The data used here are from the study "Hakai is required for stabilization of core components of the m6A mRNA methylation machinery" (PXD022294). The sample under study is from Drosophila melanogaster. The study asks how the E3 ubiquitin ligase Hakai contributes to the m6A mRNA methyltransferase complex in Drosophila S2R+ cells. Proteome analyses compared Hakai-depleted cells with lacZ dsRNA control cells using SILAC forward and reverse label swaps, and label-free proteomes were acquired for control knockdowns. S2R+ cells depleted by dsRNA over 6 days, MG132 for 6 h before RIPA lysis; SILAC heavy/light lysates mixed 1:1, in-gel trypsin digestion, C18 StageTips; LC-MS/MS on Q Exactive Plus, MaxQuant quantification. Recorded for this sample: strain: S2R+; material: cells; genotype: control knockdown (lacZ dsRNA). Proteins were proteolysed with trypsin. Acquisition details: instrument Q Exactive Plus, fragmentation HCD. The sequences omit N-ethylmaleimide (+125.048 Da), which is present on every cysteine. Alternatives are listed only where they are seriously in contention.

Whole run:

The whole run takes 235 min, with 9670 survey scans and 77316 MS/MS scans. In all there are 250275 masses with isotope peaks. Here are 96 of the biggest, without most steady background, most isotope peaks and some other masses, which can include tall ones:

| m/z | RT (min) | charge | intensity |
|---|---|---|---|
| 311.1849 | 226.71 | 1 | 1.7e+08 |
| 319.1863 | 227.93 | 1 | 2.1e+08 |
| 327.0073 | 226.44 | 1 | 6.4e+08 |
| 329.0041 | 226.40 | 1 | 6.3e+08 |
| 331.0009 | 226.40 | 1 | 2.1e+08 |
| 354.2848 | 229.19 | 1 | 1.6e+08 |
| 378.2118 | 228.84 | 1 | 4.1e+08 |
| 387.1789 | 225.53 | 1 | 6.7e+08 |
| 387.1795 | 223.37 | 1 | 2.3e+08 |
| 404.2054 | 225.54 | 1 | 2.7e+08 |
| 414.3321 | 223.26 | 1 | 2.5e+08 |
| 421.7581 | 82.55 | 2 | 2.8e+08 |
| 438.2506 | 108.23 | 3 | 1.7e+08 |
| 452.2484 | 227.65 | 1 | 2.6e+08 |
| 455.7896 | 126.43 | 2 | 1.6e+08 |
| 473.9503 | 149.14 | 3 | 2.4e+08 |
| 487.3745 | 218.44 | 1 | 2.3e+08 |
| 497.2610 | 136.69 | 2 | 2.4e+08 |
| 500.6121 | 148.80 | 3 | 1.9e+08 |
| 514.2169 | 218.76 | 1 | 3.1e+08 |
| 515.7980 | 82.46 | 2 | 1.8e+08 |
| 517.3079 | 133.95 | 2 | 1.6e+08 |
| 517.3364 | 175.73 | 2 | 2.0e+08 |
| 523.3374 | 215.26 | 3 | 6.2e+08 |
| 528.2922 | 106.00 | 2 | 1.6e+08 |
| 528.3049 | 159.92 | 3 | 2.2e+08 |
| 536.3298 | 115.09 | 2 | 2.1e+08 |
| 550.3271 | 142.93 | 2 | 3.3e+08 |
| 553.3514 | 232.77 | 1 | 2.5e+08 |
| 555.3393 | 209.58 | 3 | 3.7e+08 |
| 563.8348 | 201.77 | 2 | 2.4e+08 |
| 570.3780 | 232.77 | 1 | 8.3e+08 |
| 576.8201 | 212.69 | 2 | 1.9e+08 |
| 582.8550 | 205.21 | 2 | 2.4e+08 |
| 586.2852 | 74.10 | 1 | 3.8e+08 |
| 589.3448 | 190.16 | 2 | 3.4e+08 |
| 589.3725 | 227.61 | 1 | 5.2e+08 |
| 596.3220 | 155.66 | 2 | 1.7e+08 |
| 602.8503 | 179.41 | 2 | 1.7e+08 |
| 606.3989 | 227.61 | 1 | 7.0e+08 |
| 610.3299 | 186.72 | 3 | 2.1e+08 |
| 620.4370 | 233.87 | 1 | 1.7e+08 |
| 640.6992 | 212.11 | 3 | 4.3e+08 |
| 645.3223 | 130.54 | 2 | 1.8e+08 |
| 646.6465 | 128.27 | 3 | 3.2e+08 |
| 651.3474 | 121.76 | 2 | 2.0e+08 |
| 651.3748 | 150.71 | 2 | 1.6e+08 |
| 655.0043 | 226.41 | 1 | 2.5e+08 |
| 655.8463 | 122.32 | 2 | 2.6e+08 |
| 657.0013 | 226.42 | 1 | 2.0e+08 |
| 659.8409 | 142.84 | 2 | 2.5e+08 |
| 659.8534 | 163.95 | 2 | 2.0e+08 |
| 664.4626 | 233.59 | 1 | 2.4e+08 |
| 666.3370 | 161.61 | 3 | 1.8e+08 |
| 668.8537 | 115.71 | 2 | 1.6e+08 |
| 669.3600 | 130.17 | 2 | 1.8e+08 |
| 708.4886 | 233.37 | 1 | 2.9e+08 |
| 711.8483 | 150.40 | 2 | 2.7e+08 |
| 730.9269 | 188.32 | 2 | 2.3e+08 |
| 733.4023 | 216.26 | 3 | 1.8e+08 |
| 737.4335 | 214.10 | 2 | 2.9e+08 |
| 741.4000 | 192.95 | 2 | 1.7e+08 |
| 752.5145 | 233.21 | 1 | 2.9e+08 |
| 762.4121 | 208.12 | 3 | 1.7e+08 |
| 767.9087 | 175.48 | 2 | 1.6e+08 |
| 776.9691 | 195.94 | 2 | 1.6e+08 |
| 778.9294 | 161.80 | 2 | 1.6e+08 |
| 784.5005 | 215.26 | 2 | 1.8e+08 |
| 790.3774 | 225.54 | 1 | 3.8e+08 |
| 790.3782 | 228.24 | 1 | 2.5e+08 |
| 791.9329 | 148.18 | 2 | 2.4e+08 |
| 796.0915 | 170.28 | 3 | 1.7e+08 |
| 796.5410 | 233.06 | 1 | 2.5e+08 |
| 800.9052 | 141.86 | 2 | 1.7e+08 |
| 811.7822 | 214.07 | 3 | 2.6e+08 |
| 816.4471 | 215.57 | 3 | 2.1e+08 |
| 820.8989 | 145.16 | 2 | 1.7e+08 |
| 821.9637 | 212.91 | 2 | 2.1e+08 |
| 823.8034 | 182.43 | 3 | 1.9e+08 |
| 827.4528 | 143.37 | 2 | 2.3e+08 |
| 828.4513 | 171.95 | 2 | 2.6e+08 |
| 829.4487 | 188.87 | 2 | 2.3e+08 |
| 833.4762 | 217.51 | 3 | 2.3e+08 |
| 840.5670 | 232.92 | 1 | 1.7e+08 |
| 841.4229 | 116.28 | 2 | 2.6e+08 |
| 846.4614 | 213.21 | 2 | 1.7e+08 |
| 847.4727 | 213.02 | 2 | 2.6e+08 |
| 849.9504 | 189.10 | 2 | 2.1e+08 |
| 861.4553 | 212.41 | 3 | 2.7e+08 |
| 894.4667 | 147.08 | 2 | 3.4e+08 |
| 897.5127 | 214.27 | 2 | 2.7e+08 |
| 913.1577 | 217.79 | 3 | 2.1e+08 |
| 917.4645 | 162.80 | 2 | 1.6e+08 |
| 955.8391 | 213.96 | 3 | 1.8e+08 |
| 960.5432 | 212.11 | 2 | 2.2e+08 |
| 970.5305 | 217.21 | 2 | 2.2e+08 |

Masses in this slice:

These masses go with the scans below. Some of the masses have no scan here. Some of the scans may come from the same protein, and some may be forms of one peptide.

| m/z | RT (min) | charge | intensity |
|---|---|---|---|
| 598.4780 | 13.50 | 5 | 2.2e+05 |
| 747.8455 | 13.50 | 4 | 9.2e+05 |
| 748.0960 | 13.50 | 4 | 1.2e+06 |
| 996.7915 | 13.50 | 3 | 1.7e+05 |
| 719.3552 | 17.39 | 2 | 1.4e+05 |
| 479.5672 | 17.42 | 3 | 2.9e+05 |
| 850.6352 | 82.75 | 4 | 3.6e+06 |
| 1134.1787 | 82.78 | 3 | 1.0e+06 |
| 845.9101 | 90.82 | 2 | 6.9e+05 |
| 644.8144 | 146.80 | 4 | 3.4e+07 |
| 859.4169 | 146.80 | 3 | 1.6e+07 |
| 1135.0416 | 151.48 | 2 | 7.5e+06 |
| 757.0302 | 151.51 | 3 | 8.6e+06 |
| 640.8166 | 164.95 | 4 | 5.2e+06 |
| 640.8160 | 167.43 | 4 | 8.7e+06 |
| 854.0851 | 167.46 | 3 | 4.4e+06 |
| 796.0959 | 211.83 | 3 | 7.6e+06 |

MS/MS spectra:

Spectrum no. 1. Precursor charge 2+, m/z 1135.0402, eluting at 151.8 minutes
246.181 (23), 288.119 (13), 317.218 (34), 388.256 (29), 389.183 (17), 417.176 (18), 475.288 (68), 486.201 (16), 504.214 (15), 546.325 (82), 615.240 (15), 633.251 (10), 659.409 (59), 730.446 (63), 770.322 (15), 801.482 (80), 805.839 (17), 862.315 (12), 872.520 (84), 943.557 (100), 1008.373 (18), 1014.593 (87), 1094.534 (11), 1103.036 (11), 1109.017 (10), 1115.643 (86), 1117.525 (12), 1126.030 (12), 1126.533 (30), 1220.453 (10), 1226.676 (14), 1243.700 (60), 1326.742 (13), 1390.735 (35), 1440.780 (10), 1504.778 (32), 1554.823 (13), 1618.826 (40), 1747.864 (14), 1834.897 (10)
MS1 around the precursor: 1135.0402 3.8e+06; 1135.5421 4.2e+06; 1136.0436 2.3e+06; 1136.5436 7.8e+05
Peak labels: 246.181 y2, 317.218 y3, 388.256 y4, 475.288 y5, 546.325 y6, 659.409 y7, 730.446 y8, 801.482 y9, 872.520 y10, 943.557 y11, 1014.593 y12, 1115.643 y13, 1243.700 y14, 1390.735 y15, 1504.778 y16, 1618.826 y17, 1747.864 y18, 1834.897 y19, 288.119 b3, 1226.676 y14-NH3, 1326.742 y15-CH4SO, 1440.780 y16-CH4SO, 1554.823 y17-CH4SO, 417.176 b4-H2O, 504.214 b5-H2O, 633.251 b6-H2O, 862.315 b8-NH3, 1008.373 b9-H2O, 1103.036 p-CH4SO++, 1126.030 p-H2O++, 1126.533 p-NH3++
Sequence: EGTFSENNM[Oxidation]QTAAAAALASAAVK
Certainty: firm, 99%
Protein: Brahma associated protein 155 kDa (mor, Q9VF03)

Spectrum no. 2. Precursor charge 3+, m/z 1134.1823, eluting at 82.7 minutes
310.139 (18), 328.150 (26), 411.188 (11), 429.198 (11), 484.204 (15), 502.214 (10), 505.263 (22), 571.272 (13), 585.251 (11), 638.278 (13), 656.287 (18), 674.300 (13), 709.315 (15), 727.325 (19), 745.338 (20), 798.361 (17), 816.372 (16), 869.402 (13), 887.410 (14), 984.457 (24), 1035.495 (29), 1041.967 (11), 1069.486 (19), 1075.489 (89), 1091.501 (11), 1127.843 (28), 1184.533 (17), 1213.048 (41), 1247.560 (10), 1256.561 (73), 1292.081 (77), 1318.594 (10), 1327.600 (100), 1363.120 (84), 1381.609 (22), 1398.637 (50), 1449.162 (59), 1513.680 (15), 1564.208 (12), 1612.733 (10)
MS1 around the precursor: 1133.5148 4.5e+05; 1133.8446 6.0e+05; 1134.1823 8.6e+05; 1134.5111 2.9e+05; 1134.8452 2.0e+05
Peak labels: 505.263 y5, 1035.495 y10, 1381.609 y14, 984.457 y19++, 1041.967 y20++, 1091.501 y21++, 1184.533 y23++, 1213.048 y24++, 1256.561 y25++, 1292.081 y26++, 1327.600 y27++, 1363.120 y28++, 1398.637 y29++, 1449.162 y30++, 1513.680 y31++, 1564.208 y32++, 1612.733 y33++, 1075.489 y33+++, 502.214 b5, 674.300 b7, 745.338 b8, 816.372 b9, 887.410 b10, 1247.560 y25-H2O++, 1318.594 y27-H2O++, 484.204 b5-H2O, 585.251 b6-H2O, 656.287 b7-H2O, 727.325 b8-H2O, 798.361 b9-H2O, 869.402 b10-H2O, 1127.843 p-NH3+++, 310.139 int PTE-H2O, 328.150 int PTE, 429.198 int PTET, 571.272 int PTETAA
Sequence: SSPTETAAAASGGEVDIKTEDSSGDGETKDGTEAK isolated at M+2
Certainty: firm, 99%
Protein: Brahma associated protein 155 kDa (mor, Q9VF03)

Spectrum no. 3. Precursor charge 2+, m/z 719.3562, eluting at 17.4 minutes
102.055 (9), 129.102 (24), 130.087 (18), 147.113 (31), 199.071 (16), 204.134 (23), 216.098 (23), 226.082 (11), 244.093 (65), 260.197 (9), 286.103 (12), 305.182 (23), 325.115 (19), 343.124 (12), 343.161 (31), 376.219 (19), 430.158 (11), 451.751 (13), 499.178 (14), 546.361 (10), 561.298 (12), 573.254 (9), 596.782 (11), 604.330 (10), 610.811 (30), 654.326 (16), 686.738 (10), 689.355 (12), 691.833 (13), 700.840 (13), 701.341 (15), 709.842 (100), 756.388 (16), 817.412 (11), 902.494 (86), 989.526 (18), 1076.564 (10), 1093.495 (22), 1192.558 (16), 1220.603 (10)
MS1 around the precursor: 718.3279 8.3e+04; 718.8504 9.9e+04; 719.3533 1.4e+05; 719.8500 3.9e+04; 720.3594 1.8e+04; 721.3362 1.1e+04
Peak labels: 147.113 y1, 260.197 y2, 546.361 y5, 902.494 y9, 451.751 y9++, 989.526 y10, 1076.564 y11, 1220.603 y13, 610.811 y13++, 654.326 y14++, 129.102 y1-H2O, 130.087 y1-NH3, 199.071 b2-H2O, 286.103 b3-H2O, 343.124 b4-H2O, 430.158 b5-H2O, 102.055 a1, 709.842 p-H2O++
Sequence: ESSGSSPSGDKSAIK isolated at M+1
Certainty: good, 90%
Protein: Brahma associated protein 155 kDa (mor, Q9VF03)

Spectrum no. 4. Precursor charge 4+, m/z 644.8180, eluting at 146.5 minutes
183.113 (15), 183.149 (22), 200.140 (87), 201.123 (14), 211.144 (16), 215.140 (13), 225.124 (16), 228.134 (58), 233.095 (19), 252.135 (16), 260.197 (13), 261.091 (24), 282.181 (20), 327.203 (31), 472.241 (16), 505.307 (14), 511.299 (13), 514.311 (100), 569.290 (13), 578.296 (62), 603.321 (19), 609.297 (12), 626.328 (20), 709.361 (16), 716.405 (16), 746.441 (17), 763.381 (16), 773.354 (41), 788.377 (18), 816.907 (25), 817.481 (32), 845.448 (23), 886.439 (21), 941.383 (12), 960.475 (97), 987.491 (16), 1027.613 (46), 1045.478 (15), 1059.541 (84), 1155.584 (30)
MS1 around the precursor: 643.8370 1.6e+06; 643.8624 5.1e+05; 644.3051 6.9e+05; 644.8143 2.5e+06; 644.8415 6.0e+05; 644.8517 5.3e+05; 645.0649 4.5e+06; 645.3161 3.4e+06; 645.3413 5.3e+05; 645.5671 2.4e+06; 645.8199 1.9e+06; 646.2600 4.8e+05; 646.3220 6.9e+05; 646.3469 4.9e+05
Peak labels: 260.197 y2, 511.299 y4, 626.328 y5, 773.354 y6, 886.439 y7, 987.491 y8, 1155.584 y10, 578.296 y10++, 609.297 y5-NH3, 709.361 y6-CH4SO, 569.290 y10-H2O++, 472.241 int KDEV
Sequence: AAM[Oxidation]EEFAAIKDEVPATIM[Oxidation]DNHLK
Certainty: good, 90%
Protein: Brahma associated protein 155 kDa (mor, Q9VF03)
Likely co-fragmented peptide: NLVDELNSINR (2+, m/z 643.84): 228.134 b2, 327.203 b3, 603.321 y5, 716.405 y6, 845.448 y7, 960.475 y8, 1059.541 y9

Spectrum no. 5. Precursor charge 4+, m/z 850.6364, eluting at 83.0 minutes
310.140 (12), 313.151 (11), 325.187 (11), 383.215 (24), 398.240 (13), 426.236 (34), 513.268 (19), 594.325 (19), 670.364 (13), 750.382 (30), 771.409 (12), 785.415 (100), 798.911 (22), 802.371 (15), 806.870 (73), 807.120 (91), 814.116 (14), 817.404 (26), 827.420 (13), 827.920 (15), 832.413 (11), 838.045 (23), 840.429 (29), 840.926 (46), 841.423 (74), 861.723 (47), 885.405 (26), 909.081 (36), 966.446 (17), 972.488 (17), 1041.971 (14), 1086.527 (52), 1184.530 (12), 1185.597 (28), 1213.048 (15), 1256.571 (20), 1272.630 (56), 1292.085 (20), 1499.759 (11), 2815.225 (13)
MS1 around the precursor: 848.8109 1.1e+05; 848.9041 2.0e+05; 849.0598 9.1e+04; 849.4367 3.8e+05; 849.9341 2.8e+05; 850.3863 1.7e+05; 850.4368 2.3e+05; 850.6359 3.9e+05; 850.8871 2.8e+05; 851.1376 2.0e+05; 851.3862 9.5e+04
Peak labels: 1041.971 y20++, 1184.530 y23++, 1213.048 y24++, 1256.571 y25++, 838.045 y25+++, 1292.085 y26++, 861.723 y26+++, 885.405 y27+++, 909.081 y28+++, 966.446 y30+++, 806.870 y33++++, 832.413 y8-NH3, 807.120 y33++++ isotope
Sequence: SSPTETAAAASGGEVDIKTEDSSGDGETKDGTEAK isolated at M+1
Certainty: tentative, 60%
Protein: Brahma associated protein 155 kDa (mor, Q9VF03), if the peptide is right

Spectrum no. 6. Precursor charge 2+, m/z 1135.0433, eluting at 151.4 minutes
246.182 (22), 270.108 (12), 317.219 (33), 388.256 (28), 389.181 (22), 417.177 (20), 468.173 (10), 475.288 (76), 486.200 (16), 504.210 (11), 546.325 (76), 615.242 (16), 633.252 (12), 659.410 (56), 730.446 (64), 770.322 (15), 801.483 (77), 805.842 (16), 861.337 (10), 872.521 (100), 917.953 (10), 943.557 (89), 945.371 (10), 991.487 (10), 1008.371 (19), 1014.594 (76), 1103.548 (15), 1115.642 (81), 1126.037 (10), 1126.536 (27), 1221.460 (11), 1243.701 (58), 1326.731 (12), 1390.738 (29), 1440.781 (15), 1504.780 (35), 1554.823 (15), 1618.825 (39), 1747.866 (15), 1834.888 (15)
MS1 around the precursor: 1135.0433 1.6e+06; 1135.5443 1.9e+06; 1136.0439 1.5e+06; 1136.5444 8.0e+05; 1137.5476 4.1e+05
Same precursor as scan 1 and at about the same time. Shared peaks include scan 1's y12, y13, y14, y15, y16, y17, y18 and y19.
Peak labels: 246.182 y2, 317.219 y3, 388.256 y4, 475.288 y5, 546.325 y6, 659.410 y7, 730.446 y8, 801.483 y9, 872.521 y10, 943.557 y11, 1014.594 y12, 1115.642 y13, 1243.701 y14, 1390.738 y15, 1504.780 y16, 1618.825 y17, 1747.866 y18, 1834.888 y19, 917.953 y19++, 991.487 y20++, 1326.731 y15-CH4SO, 1440.781 y16-CH4SO, 1554.823 y17-CH4SO, 270.108 b3-H2O, 417.177 b4-H2O, 504.210 b5-H2O, 633.252 b6-H2O, 861.337 b8-H2O, 1008.371 b9-H2O, 1126.037 p-H2O++, 1126.536 p-NH3++
Sequence: EGTFSENNM[Oxidation]QTAAAAALASAAVK
Certainty: firm, 99%
Protein: Brahma associated protein 155 kDa (mor, Q9VF03)

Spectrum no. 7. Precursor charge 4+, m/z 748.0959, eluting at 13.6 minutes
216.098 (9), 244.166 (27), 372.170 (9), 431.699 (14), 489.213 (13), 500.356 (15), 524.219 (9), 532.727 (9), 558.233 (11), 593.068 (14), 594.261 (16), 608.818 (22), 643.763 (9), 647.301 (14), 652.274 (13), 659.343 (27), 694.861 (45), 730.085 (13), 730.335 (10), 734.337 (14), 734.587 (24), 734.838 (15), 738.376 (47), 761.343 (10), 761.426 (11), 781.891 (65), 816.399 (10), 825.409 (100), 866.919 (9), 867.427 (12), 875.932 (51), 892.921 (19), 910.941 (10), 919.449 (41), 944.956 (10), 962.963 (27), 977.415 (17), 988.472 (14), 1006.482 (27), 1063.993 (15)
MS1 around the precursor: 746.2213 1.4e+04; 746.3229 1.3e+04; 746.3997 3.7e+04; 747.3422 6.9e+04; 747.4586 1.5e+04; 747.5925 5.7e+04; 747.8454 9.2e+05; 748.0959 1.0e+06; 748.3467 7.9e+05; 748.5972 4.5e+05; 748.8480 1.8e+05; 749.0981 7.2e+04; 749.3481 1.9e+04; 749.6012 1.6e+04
Peak labels: 244.166 y2, 500.356 y4, 608.818 y11++, 659.343 y12++, 694.861 y13++, 738.376 y14++, 781.891 y15++, 825.409 y16++, 875.932 y17++, 919.449 y18++, 962.963 y19++, 1006.482 y20++, 1063.993 y21++, 647.301 b6, 761.343 b7, 431.699 b8++, 977.415 b9, 489.213 b9++, 532.727 b10++, 816.399 y16-H2O++, 866.919 y17-H2O++, 867.427 y17-NH3++, 910.941 y18-NH3++, 372.170 b7-H2O++, 524.219 b10-NH3++, 216.098 int TN
Sequence: SDKTNTNTDSSSTSSSATGNTNNTDKKPK isolated at M+1
Certainty: firm, 99%
Protein: Brahma associated protein 155 kDa (mor, Q9VF03)

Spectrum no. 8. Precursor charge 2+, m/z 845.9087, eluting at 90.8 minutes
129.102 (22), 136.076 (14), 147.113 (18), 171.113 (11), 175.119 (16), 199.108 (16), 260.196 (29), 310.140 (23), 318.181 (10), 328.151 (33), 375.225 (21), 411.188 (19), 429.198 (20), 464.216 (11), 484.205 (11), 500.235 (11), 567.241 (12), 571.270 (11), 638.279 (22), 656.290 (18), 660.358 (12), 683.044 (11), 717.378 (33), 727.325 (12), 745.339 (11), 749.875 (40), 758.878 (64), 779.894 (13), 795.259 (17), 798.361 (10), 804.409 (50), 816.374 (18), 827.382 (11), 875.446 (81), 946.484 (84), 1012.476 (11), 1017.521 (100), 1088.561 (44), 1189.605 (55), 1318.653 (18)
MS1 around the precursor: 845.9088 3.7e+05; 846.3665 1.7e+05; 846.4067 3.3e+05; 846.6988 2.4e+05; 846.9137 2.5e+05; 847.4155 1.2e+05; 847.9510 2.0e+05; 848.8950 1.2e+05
Peak labels: 147.113 y1, 260.196 y2, 375.225 y3, 660.358 y6, 717.378 y7, 804.409 y8, 875.446 y9, 946.484 y10, 1017.521 y11, 1088.561 y12, 1189.605 y13, 1318.653 y14, 758.878 y16++, 745.339 b8, 816.374 b9, 129.102 y1-H2O, 749.875 y16-H2O++, 484.205 b5-H2O, 656.290 b7-H2O, 727.325 b8-H2O, 798.361 b9-H2O, 171.113 int PT-CO, 199.108 int PT, 310.140 int PTE-H2O, 328.151 int PTE, 429.198 int PTET, 500.235 int PTETA, 571.270 int PTETAA
Sequence: SSPTETAAAASGGEVDIK
Certainty: firm, 99%
Protein: Brahma associated protein 155 kDa (mor, Q9VF03)

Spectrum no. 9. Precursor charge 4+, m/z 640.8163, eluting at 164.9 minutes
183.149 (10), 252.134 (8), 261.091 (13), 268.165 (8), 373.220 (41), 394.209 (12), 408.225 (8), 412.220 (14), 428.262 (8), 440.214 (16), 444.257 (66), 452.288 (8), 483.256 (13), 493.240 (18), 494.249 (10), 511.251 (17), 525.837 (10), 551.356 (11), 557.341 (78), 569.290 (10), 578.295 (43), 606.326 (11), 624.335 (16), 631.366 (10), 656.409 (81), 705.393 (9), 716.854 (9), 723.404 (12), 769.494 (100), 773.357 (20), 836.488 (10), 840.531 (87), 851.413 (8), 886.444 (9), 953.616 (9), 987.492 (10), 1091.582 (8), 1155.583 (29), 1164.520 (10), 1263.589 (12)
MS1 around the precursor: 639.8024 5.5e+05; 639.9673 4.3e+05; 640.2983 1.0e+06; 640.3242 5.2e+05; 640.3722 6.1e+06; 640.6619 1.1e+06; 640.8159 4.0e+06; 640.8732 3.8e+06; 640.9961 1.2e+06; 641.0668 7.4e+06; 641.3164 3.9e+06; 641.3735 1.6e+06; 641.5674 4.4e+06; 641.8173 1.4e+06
Compared with scan 4, the neutral mass is about 16.01 Da lighter. Shared peaks include scan 4's y6, y7, y8, y10 and y10++.
Peak labels: 773.357 y6, 886.444 y7, 987.492 y8, 494.249 y8++, 1155.583 y10, 578.295 y10++, 1091.582 y10-CH4SO, 569.290 y10-H2O++
Sequence: AAMEEFAAIKDEVPATIM[Oxidation]DNHLK
Certainty: tentative, 60%
Protein: Brahma associated protein 155 kDa (mor, Q9VF03), if the peptide is right

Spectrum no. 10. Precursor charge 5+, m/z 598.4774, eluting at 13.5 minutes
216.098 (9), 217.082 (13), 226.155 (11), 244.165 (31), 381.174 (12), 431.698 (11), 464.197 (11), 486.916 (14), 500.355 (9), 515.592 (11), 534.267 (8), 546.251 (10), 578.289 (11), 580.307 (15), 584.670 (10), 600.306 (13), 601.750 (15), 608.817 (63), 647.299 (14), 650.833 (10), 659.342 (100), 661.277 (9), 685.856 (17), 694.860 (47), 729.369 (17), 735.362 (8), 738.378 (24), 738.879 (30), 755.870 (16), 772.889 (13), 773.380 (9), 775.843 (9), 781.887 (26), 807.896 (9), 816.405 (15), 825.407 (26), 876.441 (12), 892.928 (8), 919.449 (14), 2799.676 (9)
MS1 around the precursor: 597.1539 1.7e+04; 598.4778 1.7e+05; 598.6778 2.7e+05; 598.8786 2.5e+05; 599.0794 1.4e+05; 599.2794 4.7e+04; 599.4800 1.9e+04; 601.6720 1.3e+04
Peak labels: 244.165 y2, 500.355 y4, 580.307 y10++, 608.817 y11++, 659.342 y12++, 694.860 y13++, 738.378 y14++, 781.887 y15++, 825.407 y16++, 919.449 y18++, 546.251 b5, 647.299 b6, 381.174 b7++, 431.698 b8++, 226.155 y2-H2O, 600.306 y11-NH3++, 650.833 y12-NH3++, 685.856 y13-H2O++, 729.369 y14-H2O++, 772.889 y15-H2O++, 773.380 y15-NH3++, 816.405 y16-H2O++, 661.277 b13-H2O++, 216.098 int TN, 217.082 int TD, 738.879 y14++ isotope
Sequence: SDKTNTNTDSSSTSSSATGNTNNTDKKPK
Certainty: firm, 99%
Protein: Brahma associated protein 155 kDa (mor, Q9VF03)

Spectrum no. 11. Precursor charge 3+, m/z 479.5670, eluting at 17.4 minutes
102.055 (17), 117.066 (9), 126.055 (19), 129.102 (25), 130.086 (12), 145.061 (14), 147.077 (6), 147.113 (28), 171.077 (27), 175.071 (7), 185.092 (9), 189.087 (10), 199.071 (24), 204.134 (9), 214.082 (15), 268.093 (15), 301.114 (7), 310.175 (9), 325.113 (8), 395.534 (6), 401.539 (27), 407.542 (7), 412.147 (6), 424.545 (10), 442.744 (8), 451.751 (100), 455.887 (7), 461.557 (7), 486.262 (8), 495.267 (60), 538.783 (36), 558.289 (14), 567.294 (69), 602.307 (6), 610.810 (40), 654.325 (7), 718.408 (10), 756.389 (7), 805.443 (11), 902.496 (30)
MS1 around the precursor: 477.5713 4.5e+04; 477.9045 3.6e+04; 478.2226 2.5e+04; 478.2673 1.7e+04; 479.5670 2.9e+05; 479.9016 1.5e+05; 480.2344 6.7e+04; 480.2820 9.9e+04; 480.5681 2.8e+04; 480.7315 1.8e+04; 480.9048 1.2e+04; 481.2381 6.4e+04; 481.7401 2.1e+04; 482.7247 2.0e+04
Peak labels: 147.113 y1, 718.408 y7, 805.443 y8, 902.496 y9, 451.751 y9++, 495.267 y10++, 538.783 y11++, 567.294 y12++, 610.810 y13++, 407.542 y13+++, 654.325 y14++, 129.102 y1-H2O, 130.086 y1-NH3, 442.744 y9-H2O++, 486.262 y10-H2O++, 558.289 y12-H2O++, 199.071 b2-H2O, 102.055 a1, 189.087 a2, 117.066 int SG-CO, 145.061 int SG, 147.077 int SS-CO, 175.071 int SS, 185.092 int SP
Sequence: ESSGSSPSGDKSAIK
Certainty: firm, 99%
Protein: Brahma associated protein 155 kDa (mor, Q9VF03)

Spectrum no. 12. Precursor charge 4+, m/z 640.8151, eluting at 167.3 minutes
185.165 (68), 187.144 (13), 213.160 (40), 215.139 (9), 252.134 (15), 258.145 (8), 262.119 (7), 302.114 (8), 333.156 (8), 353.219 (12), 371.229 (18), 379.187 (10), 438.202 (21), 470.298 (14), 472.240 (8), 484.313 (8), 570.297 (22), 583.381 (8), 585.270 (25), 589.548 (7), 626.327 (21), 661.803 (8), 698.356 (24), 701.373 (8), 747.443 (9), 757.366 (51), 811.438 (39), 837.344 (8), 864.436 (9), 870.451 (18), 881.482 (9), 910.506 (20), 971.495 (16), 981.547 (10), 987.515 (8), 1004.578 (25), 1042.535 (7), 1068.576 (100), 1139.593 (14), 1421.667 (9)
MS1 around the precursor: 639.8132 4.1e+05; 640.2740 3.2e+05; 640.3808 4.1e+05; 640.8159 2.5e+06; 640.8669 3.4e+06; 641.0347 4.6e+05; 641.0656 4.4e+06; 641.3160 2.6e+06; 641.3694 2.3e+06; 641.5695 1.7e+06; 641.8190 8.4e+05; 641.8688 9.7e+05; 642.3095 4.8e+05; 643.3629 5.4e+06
Against scan 4, the neutral mass is about 16.01 Da lighter. Recurring here: scan 4's y5. Shifted by that mass, divided by the ion's charge: scan 4's y8 to 971.495, y10 to 1139.593, y10++ to 570.297.
Peak labels: 626.327 y5, 757.366 y6, 379.187 y6++, 870.451 y7, 971.495 y8, 1042.535 y9, 1139.593 y10, 570.297 y10++, 837.344 b8, 661.803 b12++, 1421.667 b13, 262.119 a3, 472.240 int KDEV
Sequence: AAM[Oxidation]EEFAAIKDEVPATIMDNHLK
Certainty: good, 90%
Protein: Brahma associated protein 155 kDa (mor, Q9VF03)
Likely co-fragmented peptide: IVSAVLLFGSM[Oxidation]K (2+, m/z 640.87): 213.160 b2, 371.229 b4, 438.202 y4, 470.298 b5, 583.381 b6, 585.270 y5, 698.356 y6, 811.438 y7, 910.506 y8, 981.547 y9, 1068.576 y10

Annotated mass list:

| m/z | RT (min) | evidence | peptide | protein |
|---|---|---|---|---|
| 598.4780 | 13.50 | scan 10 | SDKTNTNTDSSSTSSSATGNTNNTDKKPK | mor |
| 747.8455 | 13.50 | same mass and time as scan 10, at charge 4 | SDKTNTNTDSSSTSSSATGNTNNTDKKPK | mor |
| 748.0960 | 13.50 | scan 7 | SDKTNTNTDSSSTSSSATGNTNNTDKKPK isolated at M+1 | mor |
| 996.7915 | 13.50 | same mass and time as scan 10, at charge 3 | SDKTNTNTDSSSTSSSATGNTNNTDKKPK | mor |
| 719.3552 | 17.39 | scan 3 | ESSGSSPSGDKSAIK isolated at M+1 | mor |
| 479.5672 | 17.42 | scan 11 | ESSGSSPSGDKSAIK | mor |
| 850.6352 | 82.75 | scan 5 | SSPTETAAAASGGEVDIKTEDSSGDGETKDGTEAK isolated at M+1 (uncertain) | mor, if the peptide is right |
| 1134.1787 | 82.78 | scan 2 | SSPTETAAAASGGEVDIKTEDSSGDGETKDGTEAK isolated at M+2 | mor |
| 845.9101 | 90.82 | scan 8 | SSPTETAAAASGGEVDIK | mor |
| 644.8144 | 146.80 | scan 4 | AAM[Oxidation]EEFAAIKDEVPATIM[Oxidation]DNHLK | mor |
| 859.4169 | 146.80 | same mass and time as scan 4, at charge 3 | AAM[Oxidation]EEFAAIKDEVPATIM[Oxidation]DNHLK | mor |
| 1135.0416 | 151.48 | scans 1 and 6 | EGTFSENNM[Oxidation]QTAAAAALASAAVK | mor |
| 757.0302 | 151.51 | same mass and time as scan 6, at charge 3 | EGTFSENNM[Oxidation]QTAAAAALASAAVK | mor |
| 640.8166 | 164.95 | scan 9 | AAMEEFAAIKDEVPATIM[Oxidation]DNHLK (uncertain) | mor, if the peptide is right |
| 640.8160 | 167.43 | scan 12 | AAM[Oxidation]EEFAAIKDEVPATIMDNHLK | mor |
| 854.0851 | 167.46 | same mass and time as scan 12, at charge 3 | AAM[Oxidation]EEFAAIKDEVPATIMDNHLK | mor |
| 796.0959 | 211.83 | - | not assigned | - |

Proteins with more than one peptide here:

- Scans 1, 2, 3, 4, 6, 7, 8, 10, 11 and 12: 6 peptides of Brahma associated protein 155 kDa (mor, Q9VF03). These scans cover residues 749-771, 839-882, 889-923 and 938-960 of its 1209 residues. Scans 5 and 9 may belong here too.